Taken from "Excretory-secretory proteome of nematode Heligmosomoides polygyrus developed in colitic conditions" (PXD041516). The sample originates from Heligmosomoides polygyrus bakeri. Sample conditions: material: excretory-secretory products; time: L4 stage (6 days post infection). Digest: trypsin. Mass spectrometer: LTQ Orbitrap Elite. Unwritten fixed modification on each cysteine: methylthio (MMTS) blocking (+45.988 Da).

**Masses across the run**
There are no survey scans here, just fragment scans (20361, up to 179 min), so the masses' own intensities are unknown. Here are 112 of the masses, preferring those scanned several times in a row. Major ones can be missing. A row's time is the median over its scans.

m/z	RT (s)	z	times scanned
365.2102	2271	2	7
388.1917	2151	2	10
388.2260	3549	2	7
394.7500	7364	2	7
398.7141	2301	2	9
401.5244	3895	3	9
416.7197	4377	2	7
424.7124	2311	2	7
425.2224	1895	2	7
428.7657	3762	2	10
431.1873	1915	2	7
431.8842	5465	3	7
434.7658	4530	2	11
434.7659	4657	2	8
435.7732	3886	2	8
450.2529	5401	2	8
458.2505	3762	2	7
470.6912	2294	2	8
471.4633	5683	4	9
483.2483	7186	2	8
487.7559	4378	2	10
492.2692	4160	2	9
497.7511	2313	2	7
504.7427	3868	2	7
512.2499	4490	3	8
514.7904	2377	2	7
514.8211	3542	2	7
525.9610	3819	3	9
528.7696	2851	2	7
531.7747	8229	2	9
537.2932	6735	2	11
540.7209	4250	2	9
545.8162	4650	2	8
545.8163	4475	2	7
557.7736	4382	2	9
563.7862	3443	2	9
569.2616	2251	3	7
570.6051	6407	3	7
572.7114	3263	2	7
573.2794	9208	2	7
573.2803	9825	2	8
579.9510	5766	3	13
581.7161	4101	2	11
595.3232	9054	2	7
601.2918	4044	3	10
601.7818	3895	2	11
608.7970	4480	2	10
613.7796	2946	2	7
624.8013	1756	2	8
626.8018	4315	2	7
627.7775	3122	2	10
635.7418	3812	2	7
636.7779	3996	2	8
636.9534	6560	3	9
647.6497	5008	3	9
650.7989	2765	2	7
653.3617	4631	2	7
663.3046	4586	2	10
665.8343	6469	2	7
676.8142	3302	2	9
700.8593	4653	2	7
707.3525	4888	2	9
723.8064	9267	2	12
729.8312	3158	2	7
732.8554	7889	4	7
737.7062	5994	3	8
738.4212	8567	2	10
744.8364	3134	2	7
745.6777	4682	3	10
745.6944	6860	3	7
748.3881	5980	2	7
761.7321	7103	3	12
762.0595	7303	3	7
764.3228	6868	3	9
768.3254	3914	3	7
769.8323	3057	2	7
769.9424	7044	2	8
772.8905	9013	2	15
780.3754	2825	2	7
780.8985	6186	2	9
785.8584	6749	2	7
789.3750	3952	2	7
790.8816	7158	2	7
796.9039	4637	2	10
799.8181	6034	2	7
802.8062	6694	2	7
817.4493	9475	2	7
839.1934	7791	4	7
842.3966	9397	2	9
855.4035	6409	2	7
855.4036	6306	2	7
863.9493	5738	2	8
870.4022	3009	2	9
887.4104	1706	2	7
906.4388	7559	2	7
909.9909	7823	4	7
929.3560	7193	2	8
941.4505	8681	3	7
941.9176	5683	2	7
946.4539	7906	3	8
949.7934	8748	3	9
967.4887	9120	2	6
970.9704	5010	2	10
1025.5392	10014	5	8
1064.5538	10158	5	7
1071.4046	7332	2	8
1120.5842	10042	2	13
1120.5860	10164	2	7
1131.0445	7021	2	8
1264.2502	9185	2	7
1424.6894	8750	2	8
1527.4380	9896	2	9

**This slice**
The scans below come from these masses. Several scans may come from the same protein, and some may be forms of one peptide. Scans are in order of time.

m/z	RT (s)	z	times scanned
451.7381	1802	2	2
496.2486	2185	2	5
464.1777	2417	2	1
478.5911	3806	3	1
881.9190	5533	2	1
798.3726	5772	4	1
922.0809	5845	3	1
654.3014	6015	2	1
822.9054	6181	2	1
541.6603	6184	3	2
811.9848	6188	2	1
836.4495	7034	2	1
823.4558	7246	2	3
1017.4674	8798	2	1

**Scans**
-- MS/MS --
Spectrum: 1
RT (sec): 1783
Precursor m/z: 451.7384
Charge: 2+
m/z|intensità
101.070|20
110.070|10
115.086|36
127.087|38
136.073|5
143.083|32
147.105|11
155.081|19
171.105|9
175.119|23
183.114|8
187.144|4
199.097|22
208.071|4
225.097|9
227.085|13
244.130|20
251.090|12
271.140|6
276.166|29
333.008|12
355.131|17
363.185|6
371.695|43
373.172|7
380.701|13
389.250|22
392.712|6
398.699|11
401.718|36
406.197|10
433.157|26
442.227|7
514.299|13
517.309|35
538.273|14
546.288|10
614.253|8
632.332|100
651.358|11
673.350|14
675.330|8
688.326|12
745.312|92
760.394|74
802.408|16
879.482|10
Ions assigned: y1 (175.119) | y2 (276.166) | y3 (389.250) | y4 (517.309) | y5 (632.332) | y6 (760.394) | y6^2+ (380.701) | b2 (143.083) | b3 (271.140) | y6-H2O^2+ (371.695) | a2 (115.086) | immonium Q (101.070)
Hits:
- AAQDQLTR (99%)
From: Zgc:101858 (HPBE_LOCUS15558, A0A3P8BDV2)

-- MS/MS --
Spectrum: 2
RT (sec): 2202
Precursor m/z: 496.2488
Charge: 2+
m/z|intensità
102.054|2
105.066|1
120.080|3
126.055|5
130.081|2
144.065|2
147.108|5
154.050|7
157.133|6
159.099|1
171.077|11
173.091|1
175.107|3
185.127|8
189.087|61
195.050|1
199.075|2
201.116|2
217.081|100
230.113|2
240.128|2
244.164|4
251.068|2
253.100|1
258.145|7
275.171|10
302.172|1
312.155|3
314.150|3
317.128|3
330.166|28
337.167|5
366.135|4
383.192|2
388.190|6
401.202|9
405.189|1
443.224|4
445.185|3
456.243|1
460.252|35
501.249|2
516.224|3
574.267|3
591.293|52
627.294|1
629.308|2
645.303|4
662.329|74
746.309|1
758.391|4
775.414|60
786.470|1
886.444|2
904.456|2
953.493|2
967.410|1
Ions assigned: y2 (275.171) | y4 (460.252) | y5 (591.293) | y6 (662.329) | y7 (775.414) | y8 (904.456) | b2 (217.081) | b3 (330.166) | b4 (401.202) | y2-NH3 (258.145) | y4-NH3 (443.224) | y5-NH3 (574.267) | y6-NH3 (645.303) | y7-NH3 (758.391) | y8-H2O (886.444) | b3-H2O (312.155) | b4-H2O (383.192) | a2 (189.087) | a3 (302.172) | internal-LA-CO (157.133) | internal-LA (185.127) | internal-MGQ (317.128) | internal-MGQQ (445.185) | immonium E (102.054)
Hits:
- SELAMGQQK (99%)
From: SCP domain-containing protein (HPBE_LOCUS19704, A0A183GC36)

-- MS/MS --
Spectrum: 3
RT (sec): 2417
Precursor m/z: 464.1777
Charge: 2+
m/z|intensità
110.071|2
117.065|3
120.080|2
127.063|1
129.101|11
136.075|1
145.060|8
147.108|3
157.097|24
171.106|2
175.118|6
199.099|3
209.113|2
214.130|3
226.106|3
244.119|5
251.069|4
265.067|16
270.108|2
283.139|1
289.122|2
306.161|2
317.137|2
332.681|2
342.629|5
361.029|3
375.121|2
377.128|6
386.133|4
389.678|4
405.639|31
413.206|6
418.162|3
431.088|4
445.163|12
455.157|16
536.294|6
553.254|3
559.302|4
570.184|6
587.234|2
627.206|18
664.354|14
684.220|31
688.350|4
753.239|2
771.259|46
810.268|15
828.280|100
Ions assigned: y1 (175.118) | y2 (306.161) | y3 (455.157) | y4 (570.184) | y5 (627.206) | y6 (684.220) | y7 (771.259) | y7^2+ (386.133) | y8 (828.280) | b2 (157.097) | b8 (753.239) | y7-H2O^2+ (377.128) | y8-H2O (810.268) | y8-H2O^2+ (405.639) | b4-H2O (283.139) | a2 (129.101) | internal-GS-CO (117.065) | internal-GS (145.060)
Hits:
- VGSGGDCMR (99%)
From: Uncharacterized protein (HPBE_LOCUS21423, A0A3P8C3A0)

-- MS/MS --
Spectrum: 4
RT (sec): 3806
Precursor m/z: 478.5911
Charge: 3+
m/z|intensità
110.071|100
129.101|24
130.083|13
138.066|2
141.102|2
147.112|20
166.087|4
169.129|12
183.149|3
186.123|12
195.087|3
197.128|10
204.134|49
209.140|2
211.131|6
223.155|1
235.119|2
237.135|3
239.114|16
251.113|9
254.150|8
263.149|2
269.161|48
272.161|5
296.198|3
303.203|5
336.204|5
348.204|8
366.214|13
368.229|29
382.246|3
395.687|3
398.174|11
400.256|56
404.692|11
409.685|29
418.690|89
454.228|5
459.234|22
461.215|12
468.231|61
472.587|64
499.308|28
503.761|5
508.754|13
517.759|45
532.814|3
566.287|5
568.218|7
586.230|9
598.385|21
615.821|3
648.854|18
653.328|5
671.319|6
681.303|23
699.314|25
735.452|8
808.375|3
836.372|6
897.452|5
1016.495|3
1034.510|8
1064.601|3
Ions assigned: -
Hits: unknown

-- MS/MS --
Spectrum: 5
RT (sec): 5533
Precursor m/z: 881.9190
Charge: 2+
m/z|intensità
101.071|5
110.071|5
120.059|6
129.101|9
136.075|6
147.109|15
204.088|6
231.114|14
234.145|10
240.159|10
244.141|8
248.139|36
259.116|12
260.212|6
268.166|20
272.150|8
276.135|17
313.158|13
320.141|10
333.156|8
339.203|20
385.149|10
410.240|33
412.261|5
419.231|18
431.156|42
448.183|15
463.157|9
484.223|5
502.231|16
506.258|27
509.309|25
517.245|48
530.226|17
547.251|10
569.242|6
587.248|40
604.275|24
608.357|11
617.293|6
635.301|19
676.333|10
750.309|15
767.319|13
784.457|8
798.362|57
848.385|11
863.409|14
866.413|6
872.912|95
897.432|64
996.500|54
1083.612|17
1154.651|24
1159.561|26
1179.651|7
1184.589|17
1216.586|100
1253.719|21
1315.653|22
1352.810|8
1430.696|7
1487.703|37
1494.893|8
Ions assigned: y2 (234.145) | y5 (506.258) | y6 (635.301) | y7 (798.362) | y8 (897.432) | y9 (996.500) | y10 (1159.561) | y11 (1216.586) | y12 (1315.653) | y14 (1487.703) | b2 (276.135) | b3 (333.156) | b4 (448.183) | b5 (547.251) | b6 (604.275) | b8 (866.413) | y1-H2O (129.101) | y6-H2O (617.293) | b4-NH3 (431.156) | b5-NH3 (530.226) | b6-NH3 (587.248) | b7-NH3 (750.309) | a1 (101.071) | a2 (248.139) | precursor-H2O^2+ (872.912) | internal-VGYV (419.231) | immonium Y (136.075)
Hits:
- QFGDVGYVVYESGQSK (99%)
From: HTH La-type RNA-binding domain-containing protein (A0A8L8KKJ9)

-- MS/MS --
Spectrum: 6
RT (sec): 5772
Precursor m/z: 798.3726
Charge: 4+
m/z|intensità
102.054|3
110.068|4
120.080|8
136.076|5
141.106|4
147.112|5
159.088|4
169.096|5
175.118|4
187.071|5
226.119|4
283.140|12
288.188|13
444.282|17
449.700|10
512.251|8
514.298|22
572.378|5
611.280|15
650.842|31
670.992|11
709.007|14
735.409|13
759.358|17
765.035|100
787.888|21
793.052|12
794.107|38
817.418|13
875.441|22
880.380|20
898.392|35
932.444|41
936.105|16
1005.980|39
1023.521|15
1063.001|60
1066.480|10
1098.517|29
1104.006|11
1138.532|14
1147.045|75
Ions assigned: y1 (147.112) | y4 (444.282) | y5 (572.378) | y13^2+ (817.418) | y15^2+ (932.444) | y16^2+ (1005.980) | y16^3+ (670.992) | y17^2+ (1063.001) | y17^3+ (709.007) | y18^2+ (1098.517) | y19^2+ (1147.045) | y19^3+ (765.035) | b7 (611.280) | b10 (898.392) | b12 (1066.480) | y19-NH3^2+ (1138.532) | b10-H2O (880.380) | internal-PA (169.096) | internal-GE (187.071) | internal-PQ (226.119) | internal-GPQ (283.140) | immonium E (102.054) | immonium F (120.080) | immonium Y (136.076)
Hits:
- VN[Deamidated]GGGPQGETPANFDDYHAFGHWYKPTVK (80%)
- VNGGGPQ[Deamidated]GETPANFDDYHAFGHWYKPTVK (5%)
From: Lysozyme-2 (lys-2, G3C8W2)

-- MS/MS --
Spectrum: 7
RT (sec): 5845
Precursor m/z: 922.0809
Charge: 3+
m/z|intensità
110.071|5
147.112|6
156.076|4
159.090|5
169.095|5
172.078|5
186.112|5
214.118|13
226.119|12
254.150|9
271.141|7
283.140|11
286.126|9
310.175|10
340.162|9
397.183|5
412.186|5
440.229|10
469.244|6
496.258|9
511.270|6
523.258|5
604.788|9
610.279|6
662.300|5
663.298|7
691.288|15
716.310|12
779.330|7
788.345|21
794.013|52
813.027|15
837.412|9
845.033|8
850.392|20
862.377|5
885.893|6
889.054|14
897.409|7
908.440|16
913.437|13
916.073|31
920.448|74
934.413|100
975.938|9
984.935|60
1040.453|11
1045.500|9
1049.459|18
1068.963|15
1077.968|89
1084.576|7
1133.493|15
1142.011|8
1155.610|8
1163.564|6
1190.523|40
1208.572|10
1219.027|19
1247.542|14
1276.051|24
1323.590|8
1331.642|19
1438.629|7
Ions assigned: y1 (147.112) | y2 (310.175) | y3 (496.258) | y6 (837.412) | y7 (908.440) | y8 (1045.500) | y8^2+ (523.258) | y9 (1208.572) | y9^2+ (604.788) | y10 (1323.590) | y10^2+ (662.300) | y11 (1438.629) | y14^2+ (885.893) | y15^2+ (934.413) | y16^2+ (984.935) | y17^2+ (1049.459) | y18^2+ (1077.968) | y19^2+ (1142.011) | y20^2+ (1190.523) | y21^2+ (1219.027) | y22^2+ (1247.542) | y23^2+ (1276.051) | y24^3+ (889.054) | b2 (214.118) | b3 (271.141) | b10 (897.409) | y16-H2O^2+ (975.938) | y17-H2O^2+ (1040.453) | y18-H2O^2+ (1068.963) | y19-NH3^2+ (1133.493) | b9-NH3 (779.330) | precursor-H2O^3+ (916.073) | internal-PA (169.095) | internal-PQ (226.119) | internal-GPQ (283.140) | internal-GGPQ (340.162) | internal-PQGETP (610.279) | immonium H (110.071) | immonium W (159.090)
Hits:
- VNGGGPQGETPANFDDYHAFGHWYK (99%)
From: Lysozyme-2 (lys-2, G3C8W2)

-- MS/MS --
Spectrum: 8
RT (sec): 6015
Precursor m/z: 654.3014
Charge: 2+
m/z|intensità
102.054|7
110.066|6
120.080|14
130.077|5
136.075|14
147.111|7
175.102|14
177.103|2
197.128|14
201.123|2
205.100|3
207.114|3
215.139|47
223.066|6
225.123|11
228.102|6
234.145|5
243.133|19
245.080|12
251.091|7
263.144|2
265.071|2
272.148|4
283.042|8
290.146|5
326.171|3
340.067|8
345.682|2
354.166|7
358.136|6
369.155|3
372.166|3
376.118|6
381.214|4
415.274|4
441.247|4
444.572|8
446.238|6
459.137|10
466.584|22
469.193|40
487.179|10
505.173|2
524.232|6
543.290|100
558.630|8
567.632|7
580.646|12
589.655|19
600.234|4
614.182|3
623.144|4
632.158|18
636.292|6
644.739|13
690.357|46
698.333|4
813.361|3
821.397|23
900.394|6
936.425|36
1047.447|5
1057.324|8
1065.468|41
Ions assigned: y2 (290.146) | y4 (446.238) | y5 (543.290) | y5^2+ (272.148) | y6 (690.357) | y6^2+ (345.682) | y7 (821.397) | y8 (936.425) | y9 (1065.468) | b2 (243.133) | y5-H2O^2+ (263.144) | y9-H2O (1047.447) | y9-H2O^2+ (524.232) | b2-H2O (225.123) | b3-H2O (354.166) | b4-H2O (469.193) | b5-H2O (600.234) | a1 (102.054) | a2 (215.139) | internal-EDM (376.118) | immonium F (120.080)
Hits:
- ELEDMFPGVDR (98%)
From: CUE domain-containing protein (A0A183GNY6)

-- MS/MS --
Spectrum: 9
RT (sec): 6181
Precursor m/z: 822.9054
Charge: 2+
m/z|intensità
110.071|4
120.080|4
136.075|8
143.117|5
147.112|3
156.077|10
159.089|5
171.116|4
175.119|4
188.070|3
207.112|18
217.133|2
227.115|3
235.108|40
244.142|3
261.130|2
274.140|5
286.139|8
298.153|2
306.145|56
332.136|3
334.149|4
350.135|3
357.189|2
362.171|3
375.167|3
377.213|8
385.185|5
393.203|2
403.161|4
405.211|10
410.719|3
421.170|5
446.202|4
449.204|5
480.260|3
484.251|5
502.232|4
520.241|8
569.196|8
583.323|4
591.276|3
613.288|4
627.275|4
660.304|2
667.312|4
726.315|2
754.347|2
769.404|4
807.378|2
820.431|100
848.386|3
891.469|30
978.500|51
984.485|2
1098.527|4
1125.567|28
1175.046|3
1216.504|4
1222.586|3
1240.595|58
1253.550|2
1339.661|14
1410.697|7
Ions assigned: y1 (175.119) | y4 (480.260) | y8 (820.431) | y8^2+ (410.719) | y9 (891.469) | y10 (978.500) | y11 (1125.567) | y12 (1240.595) | y13 (1339.661) | y14 (1410.697) | b2 (235.108) | b3 (306.145) | b4 (405.211) | b5 (520.241) | b6 (667.312) | b7 (754.347) | y12-H2O (1222.586) | b5-H2O (502.232) | a2 (207.112) | internal-AVD (286.139) | internal-DFS (350.135) | internal-VDF (362.171) | internal-DFSA (421.170) | internal-YAVD (449.204) | immonium F (120.080) | immonium Y (136.075)
Hits:
- AYAVDFSAPATASAFR (99%)
From: Lysozyme-2 (lys-2, G3C8W2)

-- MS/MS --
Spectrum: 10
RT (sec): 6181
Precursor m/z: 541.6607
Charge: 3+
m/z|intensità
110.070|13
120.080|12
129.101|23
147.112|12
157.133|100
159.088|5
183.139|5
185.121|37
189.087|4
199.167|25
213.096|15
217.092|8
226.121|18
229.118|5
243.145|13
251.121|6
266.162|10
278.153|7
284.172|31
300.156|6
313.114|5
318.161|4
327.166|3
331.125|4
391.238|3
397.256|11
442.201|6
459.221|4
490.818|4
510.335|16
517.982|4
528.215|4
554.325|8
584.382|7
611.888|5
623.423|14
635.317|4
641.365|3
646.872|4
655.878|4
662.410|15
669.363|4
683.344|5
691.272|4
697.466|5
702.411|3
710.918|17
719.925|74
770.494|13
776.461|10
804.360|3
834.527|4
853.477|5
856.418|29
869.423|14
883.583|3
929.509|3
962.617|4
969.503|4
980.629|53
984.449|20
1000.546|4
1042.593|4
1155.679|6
Ions assigned: y1 (147.112) | y2 (284.172) | y3 (397.256) | y4 (510.335) | y5 (623.423) | y6 (770.494) | y7 (883.583) | y8 (980.629) | y8^2+ (490.818) | y10^2+ (611.888) | y11^2+ (662.410) | y12^2+ (719.925) | y13^2+ (776.461) | y13^3+ (517.982) | b3 (300.156) | b8 (853.477) | b9 (1000.546) | y1-H2O (129.101) | y2-H2O (266.162) | y12-H2O^2+ (710.918) | a2 (157.133) | internal-LD (229.118) | internal-NK (243.145) | internal-DTN-H2O (313.114) | internal-DTN (331.125) | internal-DTNK (459.221) | internal-PIFLL (584.382) | internal-PIFLLI (697.466) | immonium H (110.070) | immonium F (120.080)
Hits:
- ALDTNKPIFLLIHK (99%)
From: Thioredoxin domain-containing protein (HPBE_LOCUS20885, A0A183GEU8)

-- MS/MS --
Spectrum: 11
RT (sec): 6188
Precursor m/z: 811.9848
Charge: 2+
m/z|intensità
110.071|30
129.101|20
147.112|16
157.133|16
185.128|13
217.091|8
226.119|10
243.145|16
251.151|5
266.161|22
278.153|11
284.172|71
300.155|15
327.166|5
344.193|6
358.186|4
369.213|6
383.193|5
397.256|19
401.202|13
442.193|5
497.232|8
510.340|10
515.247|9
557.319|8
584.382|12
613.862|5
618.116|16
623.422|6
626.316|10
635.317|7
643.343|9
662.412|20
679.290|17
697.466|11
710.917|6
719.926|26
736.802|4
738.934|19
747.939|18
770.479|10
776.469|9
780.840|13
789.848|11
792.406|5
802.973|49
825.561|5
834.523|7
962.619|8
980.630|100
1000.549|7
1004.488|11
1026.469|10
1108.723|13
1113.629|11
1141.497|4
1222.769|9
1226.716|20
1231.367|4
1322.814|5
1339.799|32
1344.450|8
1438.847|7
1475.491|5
The same neutral mass as scan 10, in a different charge state and at about the same time. Recurring here: that scan's y2, y3, y4, y5, y8, y11^2+, y12^2+ and y13^2+.
Ions assigned: y1 (147.112) | y2 (284.172) | y3 (397.256) | y4 (510.340) | y5 (623.422) | y8 (980.630) | y9 (1108.723) | y10 (1222.769) | y11^2+ (662.412) | y12 (1438.847) | y12^2+ (719.926) | y13^2+ (776.469) | b2 (185.128) | b3 (300.155) | b4 (401.202) | b5 (515.247) | b6 (643.343) | b9 (1000.549) | b10 (1113.629) | b10^2+ (557.319) | b11 (1226.716) | b11^2+ (613.862) | b12 (1339.799) | b13^2+ (738.934) | y1-H2O (129.101) | y2-H2O (266.161) | y12-H2O^2+ (710.917) | b4-H2O (383.193) | b5-H2O (497.232) | b6-NH3 (626.316) | a2 (157.133) | precursor-H2O^2+ (802.973) | internal-NK (243.145) | internal-IH (251.151) | internal-TNK (344.193) | internal-PIFLL (584.382) | internal-PIFLLI (697.466) | immonium H (110.071)
Hits:
- ALDTNKPIFLLIHK (99%)
From: Thioredoxin domain-containing protein (HPBE_LOCUS20885, A0A183GEU8)

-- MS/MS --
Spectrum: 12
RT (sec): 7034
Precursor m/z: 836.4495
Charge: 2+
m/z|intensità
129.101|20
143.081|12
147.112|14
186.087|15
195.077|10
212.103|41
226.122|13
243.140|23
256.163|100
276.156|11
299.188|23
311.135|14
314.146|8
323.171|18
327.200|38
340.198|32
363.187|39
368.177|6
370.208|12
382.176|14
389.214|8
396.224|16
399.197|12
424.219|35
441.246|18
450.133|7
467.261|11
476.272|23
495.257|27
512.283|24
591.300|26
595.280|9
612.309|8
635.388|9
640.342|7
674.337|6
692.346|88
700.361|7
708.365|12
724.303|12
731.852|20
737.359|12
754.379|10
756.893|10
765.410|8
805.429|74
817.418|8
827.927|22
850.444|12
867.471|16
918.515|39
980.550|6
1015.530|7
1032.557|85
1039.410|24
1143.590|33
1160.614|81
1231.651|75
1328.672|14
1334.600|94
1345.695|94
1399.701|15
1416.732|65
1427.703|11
Ions assigned: y1 (147.112) | y2 (276.156) | y3 (363.187) | y4 (476.272) | y5 (591.300) | y6 (692.346) | y7 (805.429) | y8 (918.515) | y9 (1032.557) | y10 (1160.614) | y11 (1231.651) | y12 (1345.695) | y13 (1416.732) | y14^2+ (765.410) | b2 (143.081) | b3 (256.163) | b4 (327.200) | b5 (441.246) | b6 (512.283) | b7 (640.342) | b8 (754.379) | b9 (867.471) | b10 (980.550) | y1-H2O (129.101) | y6-H2O (674.337) | y9-NH3 (1015.530) | y10-NH3 (1143.590) | y12-NH3 (1328.672) | y13-NH3 (1399.701) | y13-NH3^2+ (700.361) | y14-NH3^2+ (756.893) | b5-NH3 (424.219) | b6-NH3 (495.257) | b8-NH3 (737.359) | b9-NH3 (850.444) | precursor-NH3^2+ (827.927) | internal-AN (186.087) | internal-NAQ (314.146) | internal-AIAN (370.208)
Hits:
- AAIANAQNLITDLSEK (99%)
From: Mitochondrial import inner membrane translocase subunit (HPBE_LOCUS19355, A0A3P8AWJ3)

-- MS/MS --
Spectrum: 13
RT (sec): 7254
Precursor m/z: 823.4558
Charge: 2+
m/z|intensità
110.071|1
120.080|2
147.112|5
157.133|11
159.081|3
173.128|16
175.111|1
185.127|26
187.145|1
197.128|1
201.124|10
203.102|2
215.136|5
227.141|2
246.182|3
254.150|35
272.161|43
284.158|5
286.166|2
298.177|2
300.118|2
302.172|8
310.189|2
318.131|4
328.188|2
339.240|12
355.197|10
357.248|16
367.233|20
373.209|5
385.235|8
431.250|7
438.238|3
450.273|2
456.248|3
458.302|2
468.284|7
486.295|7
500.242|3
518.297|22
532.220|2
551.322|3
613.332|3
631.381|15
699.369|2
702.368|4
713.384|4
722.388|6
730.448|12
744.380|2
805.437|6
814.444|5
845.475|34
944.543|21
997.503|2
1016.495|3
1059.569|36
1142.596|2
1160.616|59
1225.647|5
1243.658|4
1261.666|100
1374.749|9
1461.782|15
Ions assigned: y1 (147.112) | y2 (246.182) | y5 (518.297) | y6 (631.381) | y7 (730.448) | y8 (845.475) | y9 (944.543) | y10 (1059.569) | y11 (1160.616) | y12 (1261.666) | y13 (1374.749) | y14 (1461.782) | b2 (185.127) | b3 (272.161) | b5 (486.295) | b7 (702.368) | y12-H2O (1243.658) | y14-H2O^2+ (722.388) | b3-H2O (254.150) | b4-H2O (367.233) | b5-H2O (468.284) | a2 (157.133) | a5 (458.302) | precursor-H2O^2+ (814.444) | internal-SI-CO (173.128) | internal-SI (201.124) | internal-TT (203.102) | internal-TTD-H2O (300.118) | internal-SIT (302.172) | internal-TTD (318.131) | internal-DVI (328.188) | internal-ASIT (373.209)
Hits:
- LASITTDVDVISNAVK (99%)
From: HTH La-type RNA-binding domain-containing protein (A0A8L8KKJ9)

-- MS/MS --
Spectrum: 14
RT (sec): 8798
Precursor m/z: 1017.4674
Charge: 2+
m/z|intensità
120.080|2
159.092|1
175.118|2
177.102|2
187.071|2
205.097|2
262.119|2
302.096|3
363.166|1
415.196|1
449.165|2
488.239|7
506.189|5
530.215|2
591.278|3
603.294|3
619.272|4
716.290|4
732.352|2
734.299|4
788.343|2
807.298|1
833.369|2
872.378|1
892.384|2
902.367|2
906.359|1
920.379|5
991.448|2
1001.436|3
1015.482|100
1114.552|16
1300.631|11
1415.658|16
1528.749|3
Ions assigned: y1 (175.118) | y6 (732.352) | y8 (1015.482) | y9 (1114.552) | y10 (1300.631) | y11 (1415.658) | y12 (1528.749) | b2 (205.097) | b3 (262.119) | b5 (506.189) | b6 (619.272) | b7 (734.299) | b8 (920.379) | b7-H2O (716.290) | b8-H2O (902.367) | b9-H2O (1001.436) | a2 (177.102) | a6 (591.278) | a8 (892.384) | internal-GE (187.071) | internal-GED (302.096) | internal-IDW (415.196) | internal-FGED (449.165) | immonium F (120.080) | immonium W (159.092)
Hits:
- GFGEDIDWVPWEDAIER (99%)
From: Thioredoxin domain-containing protein (HPBE_LOCUS20885, A0A183GEU8)

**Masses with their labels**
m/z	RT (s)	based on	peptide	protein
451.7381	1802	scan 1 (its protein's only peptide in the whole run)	AAQDQLTR	Zgc:101858 (A0A3P8BDV2) (rests on one peptide)
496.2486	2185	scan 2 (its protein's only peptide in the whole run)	SELAMGQQK	SCP domain-containing protein (A0A183GC36) (rests on one peptide)
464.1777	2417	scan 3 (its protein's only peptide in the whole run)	VGSGGDCMR	Uncharacterized protein (A0A3P8C3A0) (rests on one peptide)
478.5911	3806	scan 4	unknown	-
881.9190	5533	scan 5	QFGDVGYVVYESGQSK	HTH La-type RNA-binding domain-containing protein (A0A8L8KKJ9)
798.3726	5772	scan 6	VN[Deamidated]GGGPQGETPANFDDYHAFGHWYKPTVK (site uncertain)	lys-2
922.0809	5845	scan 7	VNGGGPQGETPANFDDYHAFGHWYK	lys-2
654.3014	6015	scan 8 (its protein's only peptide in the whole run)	ELEDMFPGVDR	CUE domain-containing protein (A0A183GNY6) (rests on one peptide)
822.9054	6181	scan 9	AYAVDFSAPATASAFR	lys-2
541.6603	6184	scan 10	ALDTNKPIFLLIHK	Thioredoxin domain-containing protein (A0A183GEU8)
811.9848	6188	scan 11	ALDTNKPIFLLIHK	Thioredoxin domain-containing protein (A0A183GEU8)
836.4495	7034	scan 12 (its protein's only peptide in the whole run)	AAIANAQNLITDLSEK	Mitochondrial import inner membrane translocase subunit (A0A3P8AWJ3) (rests on one peptide)
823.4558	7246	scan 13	LASITTDVDVISNAVK	HTH La-type RNA-binding domain-containing protein (A0A8L8KKJ9)
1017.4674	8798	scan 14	GFGEDIDWVPWEDAIER	Thioredoxin domain-containing protein (A0A183GEU8)

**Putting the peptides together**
- Scans 5 and 13: 2 peptides of HTH La-type RNA-binding domain-containing protein (A0A8L8KKJ9). These scans cover residues 40-55 and 207-222 of its 299 residues.
- Scans 6, 7 and 9: 3 peptides of Lysozyme-2 (lys-2, G3C8W2). These scans cover residues 29-44 and 183-211 of its 268 residues.
- Scans 10, 11 and 14: 2 peptides of Thioredoxin domain-containing protein (HPBE_LOCUS20885, A0A183GEU8). These scans cover residues 39-69 of its 175 residues.